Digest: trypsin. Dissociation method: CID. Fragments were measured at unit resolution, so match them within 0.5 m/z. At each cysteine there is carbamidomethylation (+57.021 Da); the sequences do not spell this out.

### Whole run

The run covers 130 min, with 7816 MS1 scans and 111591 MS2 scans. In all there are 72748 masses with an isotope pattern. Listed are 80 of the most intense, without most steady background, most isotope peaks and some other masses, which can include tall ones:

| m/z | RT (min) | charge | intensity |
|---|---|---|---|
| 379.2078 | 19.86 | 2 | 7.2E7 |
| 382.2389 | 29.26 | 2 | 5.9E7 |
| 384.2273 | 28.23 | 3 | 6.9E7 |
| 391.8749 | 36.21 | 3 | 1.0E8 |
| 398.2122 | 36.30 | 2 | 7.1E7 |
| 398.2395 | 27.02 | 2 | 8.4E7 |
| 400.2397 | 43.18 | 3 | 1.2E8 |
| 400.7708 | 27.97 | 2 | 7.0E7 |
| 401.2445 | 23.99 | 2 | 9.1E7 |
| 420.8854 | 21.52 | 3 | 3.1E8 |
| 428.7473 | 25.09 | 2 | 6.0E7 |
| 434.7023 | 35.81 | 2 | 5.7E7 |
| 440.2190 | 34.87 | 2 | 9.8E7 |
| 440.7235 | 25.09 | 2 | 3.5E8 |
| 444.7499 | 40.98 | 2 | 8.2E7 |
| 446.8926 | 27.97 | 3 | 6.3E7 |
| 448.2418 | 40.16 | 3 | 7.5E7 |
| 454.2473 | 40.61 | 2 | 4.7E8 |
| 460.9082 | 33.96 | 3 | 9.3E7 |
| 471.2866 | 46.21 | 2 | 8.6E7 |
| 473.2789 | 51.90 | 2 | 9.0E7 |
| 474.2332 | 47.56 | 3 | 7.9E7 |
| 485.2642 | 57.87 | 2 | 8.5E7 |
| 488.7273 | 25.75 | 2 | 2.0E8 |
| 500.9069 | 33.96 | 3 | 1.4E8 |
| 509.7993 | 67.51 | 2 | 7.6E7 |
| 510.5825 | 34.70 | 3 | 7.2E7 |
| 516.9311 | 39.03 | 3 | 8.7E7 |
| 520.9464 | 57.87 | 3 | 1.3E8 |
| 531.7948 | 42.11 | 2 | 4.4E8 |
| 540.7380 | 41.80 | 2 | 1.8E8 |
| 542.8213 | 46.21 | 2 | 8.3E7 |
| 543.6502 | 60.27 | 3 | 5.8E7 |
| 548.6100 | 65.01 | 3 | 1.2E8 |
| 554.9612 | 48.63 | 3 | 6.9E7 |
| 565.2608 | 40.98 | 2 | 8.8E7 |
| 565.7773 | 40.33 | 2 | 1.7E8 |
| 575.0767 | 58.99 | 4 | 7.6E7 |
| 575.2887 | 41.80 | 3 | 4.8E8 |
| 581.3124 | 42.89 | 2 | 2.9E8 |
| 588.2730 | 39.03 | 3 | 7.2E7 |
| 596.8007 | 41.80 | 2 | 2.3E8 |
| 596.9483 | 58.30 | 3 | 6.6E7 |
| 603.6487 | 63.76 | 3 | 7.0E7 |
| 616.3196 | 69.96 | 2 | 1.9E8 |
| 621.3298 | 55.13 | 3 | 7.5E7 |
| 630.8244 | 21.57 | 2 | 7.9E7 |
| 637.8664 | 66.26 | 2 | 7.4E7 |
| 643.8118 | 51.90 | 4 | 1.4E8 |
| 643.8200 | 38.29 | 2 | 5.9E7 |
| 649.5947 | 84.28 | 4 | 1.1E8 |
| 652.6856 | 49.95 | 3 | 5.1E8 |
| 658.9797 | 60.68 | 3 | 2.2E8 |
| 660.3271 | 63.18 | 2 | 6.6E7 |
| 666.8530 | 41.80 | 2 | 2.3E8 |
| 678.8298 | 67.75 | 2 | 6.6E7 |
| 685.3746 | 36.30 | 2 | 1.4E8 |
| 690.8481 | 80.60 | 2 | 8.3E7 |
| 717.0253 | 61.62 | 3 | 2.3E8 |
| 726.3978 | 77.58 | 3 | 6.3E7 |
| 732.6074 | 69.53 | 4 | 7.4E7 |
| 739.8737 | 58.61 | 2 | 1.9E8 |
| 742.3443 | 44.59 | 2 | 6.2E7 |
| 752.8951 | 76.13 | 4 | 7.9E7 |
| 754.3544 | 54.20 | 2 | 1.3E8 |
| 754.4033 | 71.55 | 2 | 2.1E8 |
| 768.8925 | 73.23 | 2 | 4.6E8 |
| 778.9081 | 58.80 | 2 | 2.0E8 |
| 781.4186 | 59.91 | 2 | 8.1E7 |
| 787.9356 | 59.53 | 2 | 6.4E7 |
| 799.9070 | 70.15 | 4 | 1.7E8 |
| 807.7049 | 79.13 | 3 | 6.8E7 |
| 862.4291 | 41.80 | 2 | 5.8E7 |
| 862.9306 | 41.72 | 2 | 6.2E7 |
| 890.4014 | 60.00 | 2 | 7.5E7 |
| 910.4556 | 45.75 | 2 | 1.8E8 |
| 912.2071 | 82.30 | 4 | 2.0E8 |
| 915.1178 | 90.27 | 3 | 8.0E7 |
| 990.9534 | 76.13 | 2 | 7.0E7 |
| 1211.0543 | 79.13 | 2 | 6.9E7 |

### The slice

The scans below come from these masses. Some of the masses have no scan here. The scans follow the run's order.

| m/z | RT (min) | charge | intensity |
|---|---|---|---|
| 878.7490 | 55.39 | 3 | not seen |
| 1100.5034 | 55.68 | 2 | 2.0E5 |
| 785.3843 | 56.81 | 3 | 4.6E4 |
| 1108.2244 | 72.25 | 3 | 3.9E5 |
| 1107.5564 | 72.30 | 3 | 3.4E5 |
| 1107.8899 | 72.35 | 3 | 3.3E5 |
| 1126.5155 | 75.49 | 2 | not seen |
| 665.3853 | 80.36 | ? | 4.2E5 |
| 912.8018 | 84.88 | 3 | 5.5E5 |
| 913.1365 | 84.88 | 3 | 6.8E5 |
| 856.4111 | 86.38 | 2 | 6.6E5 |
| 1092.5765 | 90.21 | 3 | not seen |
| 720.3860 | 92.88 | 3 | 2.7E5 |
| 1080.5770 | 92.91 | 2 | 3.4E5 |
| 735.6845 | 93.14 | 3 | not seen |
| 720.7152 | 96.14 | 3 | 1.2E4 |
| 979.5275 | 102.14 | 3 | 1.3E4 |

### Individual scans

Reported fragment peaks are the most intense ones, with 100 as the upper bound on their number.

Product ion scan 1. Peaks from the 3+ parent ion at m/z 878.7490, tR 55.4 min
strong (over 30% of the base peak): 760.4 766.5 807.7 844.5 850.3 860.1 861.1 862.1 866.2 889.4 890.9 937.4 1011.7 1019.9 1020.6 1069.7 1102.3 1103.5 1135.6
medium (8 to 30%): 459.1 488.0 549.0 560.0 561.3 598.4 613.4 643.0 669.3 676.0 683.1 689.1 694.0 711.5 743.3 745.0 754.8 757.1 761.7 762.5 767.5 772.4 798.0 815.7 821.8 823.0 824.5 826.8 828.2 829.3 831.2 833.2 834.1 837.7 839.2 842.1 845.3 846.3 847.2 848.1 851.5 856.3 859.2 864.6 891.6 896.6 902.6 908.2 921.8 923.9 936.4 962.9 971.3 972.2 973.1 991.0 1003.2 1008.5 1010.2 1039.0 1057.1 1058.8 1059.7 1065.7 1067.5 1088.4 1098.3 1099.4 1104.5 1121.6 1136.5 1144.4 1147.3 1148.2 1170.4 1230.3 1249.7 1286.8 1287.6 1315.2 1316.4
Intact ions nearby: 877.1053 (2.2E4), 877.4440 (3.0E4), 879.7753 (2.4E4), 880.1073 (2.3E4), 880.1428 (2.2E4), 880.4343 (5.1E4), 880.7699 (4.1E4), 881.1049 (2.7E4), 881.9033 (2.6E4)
Interpreted peaks: 459.1: y4+; 689.1: y6+ +ET; 760.4: y7+ +A; 889.4: y8+ +E; 766.5: y14++; 815.7: y15++ +V; 923.9: y17++ +SE; 937.4: b18++; 1144.4: b22++; 1135.6: b22-H2O++
First choice: VLEAEASSSEVPETDAEEAETLQAK with an M+1 precursor
Confidence in the match: 0.90
Not ruled out: none

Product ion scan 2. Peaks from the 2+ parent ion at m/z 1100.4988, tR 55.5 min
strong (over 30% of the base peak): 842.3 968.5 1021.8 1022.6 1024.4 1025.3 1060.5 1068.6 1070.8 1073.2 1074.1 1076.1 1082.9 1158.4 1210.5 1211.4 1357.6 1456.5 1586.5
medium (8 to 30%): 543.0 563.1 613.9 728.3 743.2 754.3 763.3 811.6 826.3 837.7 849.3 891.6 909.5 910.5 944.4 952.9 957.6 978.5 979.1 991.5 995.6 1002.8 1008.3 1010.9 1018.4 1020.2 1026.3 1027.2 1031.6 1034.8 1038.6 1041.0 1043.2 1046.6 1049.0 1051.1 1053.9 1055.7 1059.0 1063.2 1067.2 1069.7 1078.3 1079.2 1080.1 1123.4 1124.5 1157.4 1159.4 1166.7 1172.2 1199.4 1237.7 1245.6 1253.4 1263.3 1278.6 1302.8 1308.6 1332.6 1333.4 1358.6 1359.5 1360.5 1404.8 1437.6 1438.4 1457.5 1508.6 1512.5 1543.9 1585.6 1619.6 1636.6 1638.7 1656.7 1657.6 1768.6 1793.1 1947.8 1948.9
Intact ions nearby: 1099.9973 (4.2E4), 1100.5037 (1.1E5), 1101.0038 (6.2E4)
Interpreted peaks: 563.1: y5+; 763.3: y7+ +AE; 1024.4: y9+ +NF; 1123.4: y10+ +V; 1210.5: y11+ +S; 1357.6: y12+ +F; 1456.5: y13+ +V; 1585.6: y14+ +E; 1656.7: y15+ +A; 1947.8: y17+ +YQ; 543.0: b4+; 743.2: b6+ +AE; 842.3: b7+ +V; 1636.6: b14+; 1638.7: y15-H2O+; 1157.4: b10-H2O+; 1158.4: b10-NH3+; 1619.6: b14-NH3+; 1124.5: y10+ iso1; 1159.4: b10-NH3+ iso1; 1358.6: y12+ iso1; 1457.5: y13+ iso1; 1948.9: y17+ iso1
First choice: NHYQAEVFSVNFAESEEAK with an M+1 precursor
Confidence in the match: 0.75
Not ruled out: NHYQAEVFSVN(deam)FAESEEAK [0.15]

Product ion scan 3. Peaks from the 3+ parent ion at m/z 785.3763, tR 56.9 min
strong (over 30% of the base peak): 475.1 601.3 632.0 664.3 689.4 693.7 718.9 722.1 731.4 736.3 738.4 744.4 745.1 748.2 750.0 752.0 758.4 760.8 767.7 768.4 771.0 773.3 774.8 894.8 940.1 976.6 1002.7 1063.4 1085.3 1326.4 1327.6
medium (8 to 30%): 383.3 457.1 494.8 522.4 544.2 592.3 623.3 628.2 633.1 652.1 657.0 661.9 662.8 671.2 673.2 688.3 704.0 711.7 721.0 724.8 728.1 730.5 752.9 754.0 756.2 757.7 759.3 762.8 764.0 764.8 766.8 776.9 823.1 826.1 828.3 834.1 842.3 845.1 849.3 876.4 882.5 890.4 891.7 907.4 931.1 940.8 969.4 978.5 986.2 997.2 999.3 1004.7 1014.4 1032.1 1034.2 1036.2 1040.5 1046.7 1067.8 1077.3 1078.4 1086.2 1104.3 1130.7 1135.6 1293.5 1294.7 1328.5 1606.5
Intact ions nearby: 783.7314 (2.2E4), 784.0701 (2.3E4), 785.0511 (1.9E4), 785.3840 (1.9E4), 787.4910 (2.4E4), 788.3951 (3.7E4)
Interpreted peaks: 688.3: y6+; 876.4: y8+ +MG; 1135.6: y11+ +GTT; 1293.5: y13+ +AS; 776.9: y16++ +STA; 842.3: y17++ +M; 1063.4: y22++; 671.2: b7+; 689.4: b15++; 890.4: b19++; 940.1: b20++ +V; 1004.7: b21++ +E; 601.3: b13-H2O++; 931.1: b20-H2O++
First choice: QTTAPATMSTAASGTTMGLVEQ(deam)AK
Confidence in the match: 0.65
Not ruled out: none

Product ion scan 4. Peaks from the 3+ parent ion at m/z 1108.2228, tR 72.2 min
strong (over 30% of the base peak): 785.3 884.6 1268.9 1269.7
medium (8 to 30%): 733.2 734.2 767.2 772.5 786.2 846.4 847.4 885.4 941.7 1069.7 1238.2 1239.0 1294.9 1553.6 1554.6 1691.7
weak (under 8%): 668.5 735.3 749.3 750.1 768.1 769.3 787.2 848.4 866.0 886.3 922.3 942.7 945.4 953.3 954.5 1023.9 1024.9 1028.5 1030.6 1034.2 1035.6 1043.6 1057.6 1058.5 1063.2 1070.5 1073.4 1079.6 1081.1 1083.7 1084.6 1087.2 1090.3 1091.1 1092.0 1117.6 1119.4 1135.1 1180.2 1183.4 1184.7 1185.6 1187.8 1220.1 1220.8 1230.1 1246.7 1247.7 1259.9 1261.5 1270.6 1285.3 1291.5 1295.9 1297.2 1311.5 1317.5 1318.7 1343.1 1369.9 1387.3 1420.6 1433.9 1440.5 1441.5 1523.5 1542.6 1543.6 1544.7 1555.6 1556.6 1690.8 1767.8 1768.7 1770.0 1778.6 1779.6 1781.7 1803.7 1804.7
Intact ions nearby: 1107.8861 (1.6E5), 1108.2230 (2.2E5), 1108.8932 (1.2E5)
Interpreted peaks: 733.2: y7+; 846.4: y8+ +L; 945.4: y9+ +V; 1317.5: y13+; 772.5: y15++ +PQ(deam); 1768.7: y17+ +PQ; 884.6: y17++; 941.7: y18++ +L; 1069.7: y20++ +QE; 1268.9: y24++; 785.3: b8+; 953.3: b10+ +PA; 1183.4: b12+ +TE; 1311.5: b13+ +Q; 1440.5: b14+ +E; 1553.6: b15+ +L; 1778.6: b17+ +PQ; 1238.2: b24++; 1294.9: b25++ +L; 767.2: b8-H2O+; 768.1: b8-H2O+ iso1; 786.2: b8+ iso1; 847.4: y8+ iso1; 1441.5: b14+ iso1; 1554.6: b15+ iso1; 1779.6: b17+ iso1
First choice: PGEATETVPATEQELPQPQ(deam)AETAVLPMSSALK with an M+1 precursor
Confidence in the match: 0.85
Not ruled out: none

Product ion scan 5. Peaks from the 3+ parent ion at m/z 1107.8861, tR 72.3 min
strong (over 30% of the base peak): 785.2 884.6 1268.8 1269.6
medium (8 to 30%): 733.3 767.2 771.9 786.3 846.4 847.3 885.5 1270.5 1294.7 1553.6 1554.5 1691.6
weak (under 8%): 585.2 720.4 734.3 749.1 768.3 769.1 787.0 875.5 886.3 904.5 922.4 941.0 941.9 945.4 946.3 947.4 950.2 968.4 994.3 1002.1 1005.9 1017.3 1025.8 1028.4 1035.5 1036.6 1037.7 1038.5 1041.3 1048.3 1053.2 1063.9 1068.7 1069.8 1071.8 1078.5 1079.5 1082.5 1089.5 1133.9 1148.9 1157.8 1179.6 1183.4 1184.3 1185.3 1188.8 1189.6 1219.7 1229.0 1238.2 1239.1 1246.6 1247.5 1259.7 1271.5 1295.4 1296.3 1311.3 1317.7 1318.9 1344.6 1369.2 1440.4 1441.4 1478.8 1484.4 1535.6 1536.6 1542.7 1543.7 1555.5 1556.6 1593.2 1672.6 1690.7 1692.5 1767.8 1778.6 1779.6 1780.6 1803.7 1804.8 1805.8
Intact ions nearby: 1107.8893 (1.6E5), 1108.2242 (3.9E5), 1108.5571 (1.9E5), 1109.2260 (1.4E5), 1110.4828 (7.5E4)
Interpreted peaks: 733.3: y7+; 846.4: y8+ +L; 945.4: y9+ +V; 1246.6: y12+ +ETA; 1542.7: y15+ +PQA; 771.9: y15++; 1767.8: y17+ +PQ; 884.6: y17++; 941.0: y18++ +L; 1268.8: y24++; 585.2: b6+; 785.2: b8+ +TV; 1183.4: b12+; 1553.6: b15+ +QEL; 1294.7: b25++; 767.2: b8-H2O+; 1535.6: b15-H2O+; 1536.6: b15-NH3+; 734.3: y7+ iso1; 768.3: b8-H2O+ iso1; 786.3: b8+ iso1; 847.3: y8+ iso1; 946.3: y9+ iso1; 1184.3: b12+ iso1; 1543.7: y15+ iso1; 1554.5: b15+ iso1
First choice: PGEATETVPATEQELPQPQAETAVLPMSSALK with an M+1 precursor
Confidence in the match: 0.85
Not ruled out: none

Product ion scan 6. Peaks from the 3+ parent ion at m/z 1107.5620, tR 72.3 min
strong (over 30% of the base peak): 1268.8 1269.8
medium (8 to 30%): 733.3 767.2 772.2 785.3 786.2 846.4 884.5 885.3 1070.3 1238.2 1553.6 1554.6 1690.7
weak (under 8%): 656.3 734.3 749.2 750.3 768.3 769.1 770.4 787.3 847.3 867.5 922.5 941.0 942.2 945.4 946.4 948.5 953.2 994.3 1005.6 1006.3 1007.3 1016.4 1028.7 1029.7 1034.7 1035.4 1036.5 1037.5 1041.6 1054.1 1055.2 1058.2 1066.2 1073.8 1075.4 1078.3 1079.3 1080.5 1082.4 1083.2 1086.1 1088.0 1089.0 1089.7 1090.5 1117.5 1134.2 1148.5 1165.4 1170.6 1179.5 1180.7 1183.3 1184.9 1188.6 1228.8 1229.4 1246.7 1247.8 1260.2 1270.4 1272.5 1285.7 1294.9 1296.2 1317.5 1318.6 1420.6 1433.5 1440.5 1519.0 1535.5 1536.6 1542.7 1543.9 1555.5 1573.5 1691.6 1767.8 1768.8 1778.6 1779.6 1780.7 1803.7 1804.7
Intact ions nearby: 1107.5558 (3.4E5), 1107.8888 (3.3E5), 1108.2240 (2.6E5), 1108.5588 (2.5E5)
Interpreted peaks: 733.3: y7+; 846.4: y8+ +L; 945.4: y9+ +V; 1246.7: y12+ +ETA; 1542.7: y15+ +PQA; 772.2: y15++; 1767.8: y17+ +PQ; 884.5: y17++; 941.0: y18++ +L; 1268.8: y24++; 785.3: b8+; 1183.3: b12+; 1440.5: b14+ +QE; 1553.6: b15+ +L; 1188.6: b23++; 1238.2: b24++ +V; 767.2: b8-H2O+; 1536.6: b15-NH3+; 1179.5: b23-H2O++; 734.3: y7+ iso1; 768.3: b8-H2O+ iso1; 786.2: b8+ iso1; 847.3: y8+ iso1; 946.4: y9+ iso1; 1543.9: y15+ iso1; 1554.6: b15+ iso1; 1768.8: y17+ iso1
First choice: PGEATETVPATEQELPQPQAETAVLPMSSALK
Confidence in the match: 0.99
Not ruled out: none

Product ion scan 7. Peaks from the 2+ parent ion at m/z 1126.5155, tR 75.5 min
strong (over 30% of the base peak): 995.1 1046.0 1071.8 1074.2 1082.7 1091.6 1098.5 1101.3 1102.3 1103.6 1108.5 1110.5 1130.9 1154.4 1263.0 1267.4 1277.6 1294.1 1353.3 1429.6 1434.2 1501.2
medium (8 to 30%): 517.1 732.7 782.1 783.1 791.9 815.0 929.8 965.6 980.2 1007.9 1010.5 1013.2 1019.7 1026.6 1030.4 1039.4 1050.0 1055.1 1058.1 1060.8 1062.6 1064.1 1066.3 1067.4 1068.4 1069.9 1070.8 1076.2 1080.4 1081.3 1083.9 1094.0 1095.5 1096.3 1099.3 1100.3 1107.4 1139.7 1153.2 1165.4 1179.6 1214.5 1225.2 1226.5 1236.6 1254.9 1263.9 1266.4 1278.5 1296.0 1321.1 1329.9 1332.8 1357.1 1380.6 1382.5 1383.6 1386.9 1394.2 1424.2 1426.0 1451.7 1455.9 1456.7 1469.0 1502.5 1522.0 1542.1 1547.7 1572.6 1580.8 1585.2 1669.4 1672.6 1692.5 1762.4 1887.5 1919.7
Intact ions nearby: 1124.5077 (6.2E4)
Interpreted peaks: no assignments
First choice: not identified

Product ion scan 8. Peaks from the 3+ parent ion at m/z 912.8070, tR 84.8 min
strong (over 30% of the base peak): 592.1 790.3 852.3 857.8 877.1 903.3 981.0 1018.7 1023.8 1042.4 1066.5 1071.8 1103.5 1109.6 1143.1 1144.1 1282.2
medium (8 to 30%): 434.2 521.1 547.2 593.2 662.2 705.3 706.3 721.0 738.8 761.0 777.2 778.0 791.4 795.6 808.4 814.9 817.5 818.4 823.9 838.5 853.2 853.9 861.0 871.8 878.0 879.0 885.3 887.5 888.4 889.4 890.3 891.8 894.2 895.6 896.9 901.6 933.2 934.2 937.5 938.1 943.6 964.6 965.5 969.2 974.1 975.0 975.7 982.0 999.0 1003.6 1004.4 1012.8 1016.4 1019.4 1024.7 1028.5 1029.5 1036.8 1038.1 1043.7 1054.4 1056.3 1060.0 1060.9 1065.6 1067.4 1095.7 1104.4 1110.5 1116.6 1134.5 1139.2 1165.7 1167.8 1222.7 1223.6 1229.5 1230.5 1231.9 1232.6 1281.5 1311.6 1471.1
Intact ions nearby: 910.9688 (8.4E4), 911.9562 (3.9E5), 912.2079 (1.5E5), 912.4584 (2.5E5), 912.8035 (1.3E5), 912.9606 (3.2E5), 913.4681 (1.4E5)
Interpreted peaks: 547.2: y5+; 662.2: y6+ +D; 790.3: y7+ +Q; 903.3: y8+ +L; 1016.4: y9+ +L; 1103.5: y10+ +S; 896.9: y16++; 887.5: b7+; 761.0: b13++; 817.5: b14++ +L; 861.0: b15++ +S; 974.1: b17++ +LL; 1038.1: b18++ +Q; 1095.7: b19++ +D; 1139.2: b20++ +S; 885.3: y8-H2O+; 791.4: y7+ iso1; 888.4: b7+ iso1; 1104.4: y10+ iso1
First choice: RNDFQLIGIQDGYLSLLQDSGEVR
Confidence in the match: 0.99
Not ruled out: none

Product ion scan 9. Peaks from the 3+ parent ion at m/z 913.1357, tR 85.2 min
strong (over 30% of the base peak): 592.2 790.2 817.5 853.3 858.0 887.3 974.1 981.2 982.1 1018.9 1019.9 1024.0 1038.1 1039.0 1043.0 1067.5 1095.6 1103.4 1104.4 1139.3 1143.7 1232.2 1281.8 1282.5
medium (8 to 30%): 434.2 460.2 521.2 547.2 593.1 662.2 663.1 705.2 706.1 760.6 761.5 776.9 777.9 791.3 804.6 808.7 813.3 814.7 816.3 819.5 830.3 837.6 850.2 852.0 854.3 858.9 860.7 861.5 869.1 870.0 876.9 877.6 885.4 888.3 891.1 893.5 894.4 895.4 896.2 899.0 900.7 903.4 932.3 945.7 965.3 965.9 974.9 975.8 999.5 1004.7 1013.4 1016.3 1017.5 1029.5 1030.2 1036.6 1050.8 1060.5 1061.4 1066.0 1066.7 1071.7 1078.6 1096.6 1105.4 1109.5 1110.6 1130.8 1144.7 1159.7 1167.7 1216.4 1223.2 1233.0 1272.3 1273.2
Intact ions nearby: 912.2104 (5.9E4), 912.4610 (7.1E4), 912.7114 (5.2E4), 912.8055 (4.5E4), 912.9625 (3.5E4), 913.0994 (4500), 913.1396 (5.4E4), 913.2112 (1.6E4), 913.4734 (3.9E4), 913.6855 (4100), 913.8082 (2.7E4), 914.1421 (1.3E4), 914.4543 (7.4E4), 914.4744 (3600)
Interpreted peaks: 460.2: y4+; 547.2: y5+ +S; 662.2: y6+ +D; 790.2: y7+ +Q; 903.4: y8+ +L; 1016.3: y9+ +L; 1103.4: y10+ +S; 1216.4: y11+ +L; 887.3: b7+; 817.5: b14++; 974.1: b17++ +SLL; 1038.1: b18++ +Q; 1095.6: b19++ +D; 1139.3: b20++ +S; 1232.2: b22++ +GE; 1281.8: b23++ +V; 663.1: y6+ iso1; 791.3: y7+ iso1; 888.3: b7+ iso1
First choice: RNDFQLIGIQDGYLSLLQDSGEVR with an M+1 precursor
Confidence in the match: 0.90
Not ruled out: none

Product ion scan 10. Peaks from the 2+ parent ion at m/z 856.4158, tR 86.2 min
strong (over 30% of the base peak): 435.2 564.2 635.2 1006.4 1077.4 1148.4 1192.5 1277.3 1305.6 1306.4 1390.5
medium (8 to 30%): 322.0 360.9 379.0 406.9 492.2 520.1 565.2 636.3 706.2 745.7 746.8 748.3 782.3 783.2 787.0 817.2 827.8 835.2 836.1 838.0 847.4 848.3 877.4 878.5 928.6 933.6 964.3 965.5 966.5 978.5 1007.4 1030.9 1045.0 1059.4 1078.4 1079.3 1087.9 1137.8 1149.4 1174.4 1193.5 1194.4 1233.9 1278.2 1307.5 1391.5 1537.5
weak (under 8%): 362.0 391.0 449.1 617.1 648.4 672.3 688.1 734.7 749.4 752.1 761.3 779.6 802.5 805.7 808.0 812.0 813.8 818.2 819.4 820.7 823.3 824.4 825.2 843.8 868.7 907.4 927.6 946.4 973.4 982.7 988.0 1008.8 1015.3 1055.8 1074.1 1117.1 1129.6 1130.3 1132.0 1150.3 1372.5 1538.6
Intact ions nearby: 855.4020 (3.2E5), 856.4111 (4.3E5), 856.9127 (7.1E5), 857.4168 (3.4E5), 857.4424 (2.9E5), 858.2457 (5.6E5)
Interpreted peaks: 322.0: y2+ +FR; 435.2: y3+ +I; 564.2: y4+ +E; 635.2: y5+ +A; 748.3: y6+ +L; 877.4: y7+ +E; 1006.4: y8+ +E; 1077.4: y9+ +A; 1192.5: y10+ +D; 1305.6: y11+ +I; 734.7: y12++ +Y; 820.7: y14++ +DG; 406.9: b4+; 520.1: b5+ +I; 706.2: b7+ +DA; 835.2: b8+ +E; 964.3: b9+ +E; 1148.4: b11+ +LA; 1277.3: b12+ +E; 1390.5: b13+ +I; 1537.5: b14+ +F; 617.1: b6-H2O+; 817.2: b8-H2O+; 946.4: b9-H2O+; 1372.5: b13-H2O+; 379.0: a4+; 492.2: a5+; 1059.4: b10-H2O+ or y9-H2O+; 847.4: parent-H2O++; 565.2: y4+ iso1; 636.3: y5+ iso1; 749.4: y6+ iso1; 818.2: b8-H2O+ iso1; 836.1: b8+ iso1; 878.5: y7+ iso1; 965.5: b9+ iso1; 1007.4: y8+ iso1; 1078.4: y9+ iso1; 1149.4: b11+ iso1; 1193.5: y10+ iso1; 1278.2: b12+ iso1; 1306.4: y11+ iso1; 1391.5: b13+ iso1; 1538.6: b14+ iso1
First choice: ADGYIDAEELAEIFR
Confidence in the match: 0.99
Not ruled out: none

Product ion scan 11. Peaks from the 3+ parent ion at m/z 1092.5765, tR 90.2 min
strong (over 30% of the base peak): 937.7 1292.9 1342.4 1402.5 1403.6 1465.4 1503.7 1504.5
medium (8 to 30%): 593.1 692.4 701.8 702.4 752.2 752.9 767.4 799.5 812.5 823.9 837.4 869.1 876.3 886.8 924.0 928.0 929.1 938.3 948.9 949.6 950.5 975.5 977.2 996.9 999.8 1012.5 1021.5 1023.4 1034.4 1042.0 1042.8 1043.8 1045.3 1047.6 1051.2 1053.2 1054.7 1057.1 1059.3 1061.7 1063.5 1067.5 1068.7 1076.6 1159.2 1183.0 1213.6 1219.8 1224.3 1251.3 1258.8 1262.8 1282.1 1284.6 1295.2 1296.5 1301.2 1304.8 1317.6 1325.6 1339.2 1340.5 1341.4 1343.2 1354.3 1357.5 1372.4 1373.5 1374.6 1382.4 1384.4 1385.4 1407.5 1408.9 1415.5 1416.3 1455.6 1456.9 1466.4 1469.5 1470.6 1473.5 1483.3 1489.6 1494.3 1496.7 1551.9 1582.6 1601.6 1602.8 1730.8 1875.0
Interpreted peaks: 692.4: y6+; 1063.5: y9+ +DQQ; 1402.5: y12+ +PLE; 1503.7: y13+ +T; 1061.7: y19++; 837.4: b14++; 937.7: b16++ +VT; 1042.8: b18++ +PL; 1292.9: b22++; 1342.4: b23++ +V; 1465.4: b25++ +FV
First choice: CFTELFVKEPPVLIVTPLEDQQVFVGDR
Confidence in the match: 0.90
Not ruled out: none

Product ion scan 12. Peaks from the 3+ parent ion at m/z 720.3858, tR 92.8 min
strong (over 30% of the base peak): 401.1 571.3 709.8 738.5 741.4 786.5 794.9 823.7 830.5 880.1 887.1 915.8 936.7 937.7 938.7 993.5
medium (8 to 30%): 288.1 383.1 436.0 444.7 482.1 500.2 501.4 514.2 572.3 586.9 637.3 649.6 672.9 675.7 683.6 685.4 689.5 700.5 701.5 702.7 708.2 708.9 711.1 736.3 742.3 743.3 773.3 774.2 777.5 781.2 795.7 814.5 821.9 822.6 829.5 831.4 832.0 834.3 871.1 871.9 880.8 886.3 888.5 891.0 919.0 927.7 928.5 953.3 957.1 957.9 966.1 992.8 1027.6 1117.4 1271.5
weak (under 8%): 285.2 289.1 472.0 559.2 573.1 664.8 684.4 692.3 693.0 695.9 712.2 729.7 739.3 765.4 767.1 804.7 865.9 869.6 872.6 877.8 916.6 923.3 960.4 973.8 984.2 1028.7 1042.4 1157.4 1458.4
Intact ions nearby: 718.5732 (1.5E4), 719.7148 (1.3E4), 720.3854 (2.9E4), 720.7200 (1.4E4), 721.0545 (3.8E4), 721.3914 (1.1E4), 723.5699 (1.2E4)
Interpreted peaks: 288.1: y2+ +LR; 514.2: y4+ +LL; 571.3: y5+ +G; 741.4: y7+ +GL; 888.5: y8+ +F; 444.7: y8++; 1117.4: y10+ +DN; 637.3: y12++ +GV; 672.9: y13++ +A; 830.5: y16++ +SNN; 915.8: y18++ +AV; 966.1: y19++ +T; 401.1: b4+; 500.2: b5+ +V; 886.3: b9+; 1042.4: b11+ +GV; 1157.4: b12+ +D; 1271.5: b13+ +N; 709.8: b14++ +F; 738.5: b15++ +G; 794.9: b16++ +L; 823.7: b17++ +G; 936.7: b19++ +LL; 993.5: b20++ +L; 482.1: b5-H2O+; 814.5: b17-H2O++; 383.1: b4-H2O+ or y3-H2O+; 880.1: y17++ or b18++; 572.3: y5+ iso1; 742.3: y7+ iso1
First choice: DLTAVSNNAGVDNFGLGLLLR
Confidence in the match: 0.99
Not ruled out: none

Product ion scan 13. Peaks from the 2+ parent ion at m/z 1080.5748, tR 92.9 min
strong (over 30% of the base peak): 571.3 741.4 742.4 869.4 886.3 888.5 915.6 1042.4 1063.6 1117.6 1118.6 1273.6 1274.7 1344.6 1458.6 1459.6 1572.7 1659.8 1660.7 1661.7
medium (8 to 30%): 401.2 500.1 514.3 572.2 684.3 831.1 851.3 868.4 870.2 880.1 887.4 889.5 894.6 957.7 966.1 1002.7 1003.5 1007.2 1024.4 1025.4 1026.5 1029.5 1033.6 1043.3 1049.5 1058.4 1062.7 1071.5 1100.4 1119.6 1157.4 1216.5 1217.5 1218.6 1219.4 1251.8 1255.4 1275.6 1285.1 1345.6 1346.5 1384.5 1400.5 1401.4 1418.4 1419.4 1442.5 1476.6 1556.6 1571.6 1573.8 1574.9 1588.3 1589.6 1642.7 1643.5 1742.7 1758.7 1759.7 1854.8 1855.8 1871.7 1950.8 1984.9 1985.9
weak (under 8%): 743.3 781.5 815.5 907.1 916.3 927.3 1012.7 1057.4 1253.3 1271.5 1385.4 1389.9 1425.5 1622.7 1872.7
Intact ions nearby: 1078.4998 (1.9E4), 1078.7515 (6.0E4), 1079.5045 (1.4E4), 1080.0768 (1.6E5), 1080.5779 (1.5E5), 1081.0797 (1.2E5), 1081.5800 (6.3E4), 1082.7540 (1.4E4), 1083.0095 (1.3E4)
Interpreted peaks: 401.2: y3+ +LLR; 514.3: y4+ +L; 571.3: y5+ +G; 741.4: y7+ +GL; 888.5: y8+ +F; 1117.6: y10+ +DN; 1216.5: y11+ +V; 1273.6: y12+ +G; 1344.6: y13+ +A; 1458.6: y14+ +N; 1572.7: y15+ +N; 1659.8: y16+ +S; 880.1: y17++ +V; 915.6: y18++ +A; 966.1: y19++ +T; 500.1: b5+; 815.5: b8+ +SNN; 886.3: b9+ +A; 1042.4: b11+ +GV; 1157.4: b12+ +D; 1271.5: b13+ +N; 1418.4: b14+ +F; 1984.9: b20+; 1024.4: b11-H2O+; 1025.4: b11-NH3+; 1400.5: b14-H2O+; 1401.4: b14-NH3+; 1571.6: b16-NH3+; 1854.8: b19-NH3+; 684.3: y6+ or b7-NH3+; 1758.7: b18+ or y17+; 572.2: y5+ iso1; 742.4: y7+ iso1; 887.4: b9+ iso1; 889.5: y8+ iso1; 1026.5: b11-NH3+ iso1; 1043.3: b11+ iso1; 1118.6: y10+ iso1; 1274.7: y12+ iso1; 1345.6: y13+ iso1; 1419.4: b14+ iso1; 1459.6: y14+ iso1; 1573.8: y15+ iso1; 1660.7: y16+ iso1; 1855.8: b19-NH3+ iso1; 1985.9: b20+ iso1
First choice: DLTAVSNNAGVDNFGLGLLLR with an M+1 precursor
Confidence in the match: 0.45
Not ruled out: DLTAVSNNAGVDN(deam)FGLGLLLR [0.35]

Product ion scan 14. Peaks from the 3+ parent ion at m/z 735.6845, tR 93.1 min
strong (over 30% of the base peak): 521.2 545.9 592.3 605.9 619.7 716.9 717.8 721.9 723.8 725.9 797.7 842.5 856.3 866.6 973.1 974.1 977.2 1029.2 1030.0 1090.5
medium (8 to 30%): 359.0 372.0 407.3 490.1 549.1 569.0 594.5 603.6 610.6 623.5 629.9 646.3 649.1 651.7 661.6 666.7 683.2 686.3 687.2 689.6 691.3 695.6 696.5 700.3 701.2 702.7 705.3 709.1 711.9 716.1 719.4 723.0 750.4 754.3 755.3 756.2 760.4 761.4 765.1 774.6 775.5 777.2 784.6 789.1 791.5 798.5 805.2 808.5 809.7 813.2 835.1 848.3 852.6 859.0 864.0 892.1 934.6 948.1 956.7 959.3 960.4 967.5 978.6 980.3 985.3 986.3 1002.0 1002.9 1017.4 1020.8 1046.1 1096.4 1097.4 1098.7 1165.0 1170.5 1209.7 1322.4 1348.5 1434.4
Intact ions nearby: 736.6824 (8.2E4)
Interpreted peaks: 521.2: y4+; 592.3: y5+ +A; 755.3: y6+ +Y; 856.3: y7+ +T; 985.3: y8+ +E; 777.2: b6+; 848.3: b7+ +A; 977.2: b8+ +E; 1090.5: b9+ +I; 545.9: b9++; 1348.5: b11+ +EE; 842.5: b14++ +TYA; 973.1: b16++ +NF; 1029.2: b17++ +I; 797.7: b13-H2O++
First choice: YQDQLEAEIEETYANFIK with an M+1 precursor
Confidence in the match: 0.90
Not ruled out: none

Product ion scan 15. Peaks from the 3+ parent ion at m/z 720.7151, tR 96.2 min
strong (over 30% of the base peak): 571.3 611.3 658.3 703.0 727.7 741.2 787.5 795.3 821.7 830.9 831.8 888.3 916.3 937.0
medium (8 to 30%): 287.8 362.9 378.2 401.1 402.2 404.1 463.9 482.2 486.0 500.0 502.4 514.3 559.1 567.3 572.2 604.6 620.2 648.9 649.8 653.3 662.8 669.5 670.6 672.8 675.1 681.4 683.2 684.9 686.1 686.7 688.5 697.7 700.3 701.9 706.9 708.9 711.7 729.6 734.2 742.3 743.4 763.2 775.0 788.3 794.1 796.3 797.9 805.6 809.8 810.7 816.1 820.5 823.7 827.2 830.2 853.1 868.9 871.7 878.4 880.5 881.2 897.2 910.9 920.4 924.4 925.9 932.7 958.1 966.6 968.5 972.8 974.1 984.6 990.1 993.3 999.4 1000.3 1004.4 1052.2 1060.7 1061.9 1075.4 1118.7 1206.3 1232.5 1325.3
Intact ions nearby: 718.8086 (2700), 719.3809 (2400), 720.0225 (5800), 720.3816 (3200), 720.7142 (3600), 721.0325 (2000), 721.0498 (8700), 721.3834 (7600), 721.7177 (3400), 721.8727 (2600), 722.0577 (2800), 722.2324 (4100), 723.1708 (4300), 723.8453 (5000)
Interpreted peaks: 287.8: y2+ +LR; 514.3: y4+ +LL; 571.3: y5+ +G; 741.2: y7+ +GL; 888.3: y8+ +F; 672.8: y13++; 787.5: y15++ +N(deam)N; 830.9: y16++ +S; 916.3: y18++ +AV; 966.6: y19++ +T; 500.0: b5+; 816.1: b8+ +SN(deam)N; 795.3: b16++; 823.7: b17++ +G; 937.0: b19++ +LL; 993.3: b20++ +L; 401.1: y3+ or b4+; 559.1: y10++ or a6+; 729.6: y14++ or b15-H2O++; 880.5: y17++ or b18++; 572.2: y5+ iso1
First choice: DLTAVSN(deam)NAGVDNFGLGLLLR
Confidence in the match: 0.45
Not ruled out: DLTAVSNN(deam)AGVDNFGLGLLLR [0.35]; DLTAVSNNAGVDN(deam)FGLGLLLR [0.20]

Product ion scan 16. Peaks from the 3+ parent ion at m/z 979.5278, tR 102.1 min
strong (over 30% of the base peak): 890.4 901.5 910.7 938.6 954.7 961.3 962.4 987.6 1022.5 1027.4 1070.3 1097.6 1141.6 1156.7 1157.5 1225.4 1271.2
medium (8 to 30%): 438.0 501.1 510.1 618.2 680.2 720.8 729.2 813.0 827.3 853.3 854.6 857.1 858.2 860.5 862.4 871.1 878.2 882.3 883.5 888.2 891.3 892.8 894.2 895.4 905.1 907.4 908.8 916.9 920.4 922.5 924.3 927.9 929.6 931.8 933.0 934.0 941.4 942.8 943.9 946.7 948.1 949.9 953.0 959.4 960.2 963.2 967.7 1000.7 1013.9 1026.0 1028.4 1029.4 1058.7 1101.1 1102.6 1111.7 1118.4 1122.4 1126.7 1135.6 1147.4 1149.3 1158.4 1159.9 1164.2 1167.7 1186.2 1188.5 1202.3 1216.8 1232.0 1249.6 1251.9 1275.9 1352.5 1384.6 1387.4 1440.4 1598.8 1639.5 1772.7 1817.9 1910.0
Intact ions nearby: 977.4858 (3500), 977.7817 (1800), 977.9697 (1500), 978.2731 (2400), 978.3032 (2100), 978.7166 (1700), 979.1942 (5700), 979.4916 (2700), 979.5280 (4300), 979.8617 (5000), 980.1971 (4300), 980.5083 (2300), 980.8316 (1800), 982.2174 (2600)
Interpreted peaks: 860.5: y8+; 1157.5: y11+ +EPA; 1384.6: y13+ +NL; 1910.0: y18+; 1097.6: y21++ +QGV; 1147.4: y22++ +V; 1027.4: b10+; 1126.7: b11+ +V; 1225.4: b12+ +V; 890.4: b17++; 853.3: b8-H2O+; 1275.9: y24++ or b25++; 1158.4: y11+ iso1
First choice: FAPAEQVQGVVVTLLNLEPAPGFTAN(deam)PR
Confidence in the match: 0.40
Not ruled out: none

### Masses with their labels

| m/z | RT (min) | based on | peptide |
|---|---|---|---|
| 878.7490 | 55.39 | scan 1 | VLEAEASSSEVPETDAEEAETLQAK with an M+1 precursor |
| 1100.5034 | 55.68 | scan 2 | NHYQAEVFSVNFAESEEAK with an M+1 precursor (uncertain) |
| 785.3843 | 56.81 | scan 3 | QTTAPATMSTAASGTTMGLVEQ(deam)AK (uncertain) |
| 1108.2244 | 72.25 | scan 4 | PGEATETVPATEQELPQPQ(deam)AETAVLPMSSALK with an M+1 precursor |
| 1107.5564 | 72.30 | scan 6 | PGEATETVPATEQELPQPQAETAVLPMSSALK |
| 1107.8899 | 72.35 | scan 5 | PGEATETVPATEQELPQPQAETAVLPMSSALK with an M+1 precursor |
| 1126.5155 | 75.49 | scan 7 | unassigned |
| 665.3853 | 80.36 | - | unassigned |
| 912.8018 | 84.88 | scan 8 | RNDFQLIGIQDGYLSLLQDSGEVR |
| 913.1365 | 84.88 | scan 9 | RNDFQLIGIQDGYLSLLQDSGEVR with an M+1 precursor |
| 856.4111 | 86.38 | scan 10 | ADGYIDAEELAEIFR |
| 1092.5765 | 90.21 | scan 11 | CFTELFVKEPPVLIVTPLEDQQVFVGDR |
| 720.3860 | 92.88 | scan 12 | DLTAVSNNAGVDNFGLGLLLR |
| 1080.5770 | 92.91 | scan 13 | DLTAVSNNAGVDNFGLGLLLR with an M+1 precursor (only a guess) |
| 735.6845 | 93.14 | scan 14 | YQDQLEAEIEETYANFIK with an M+1 precursor |
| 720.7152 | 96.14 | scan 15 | DLTAVSN(deam)NAGVDNFGLGLLLR (site uncertain) |
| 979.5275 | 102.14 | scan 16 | FAPAEQVQGVVVTLLNLEPAPGFTAN(deam)PR (only a guess) |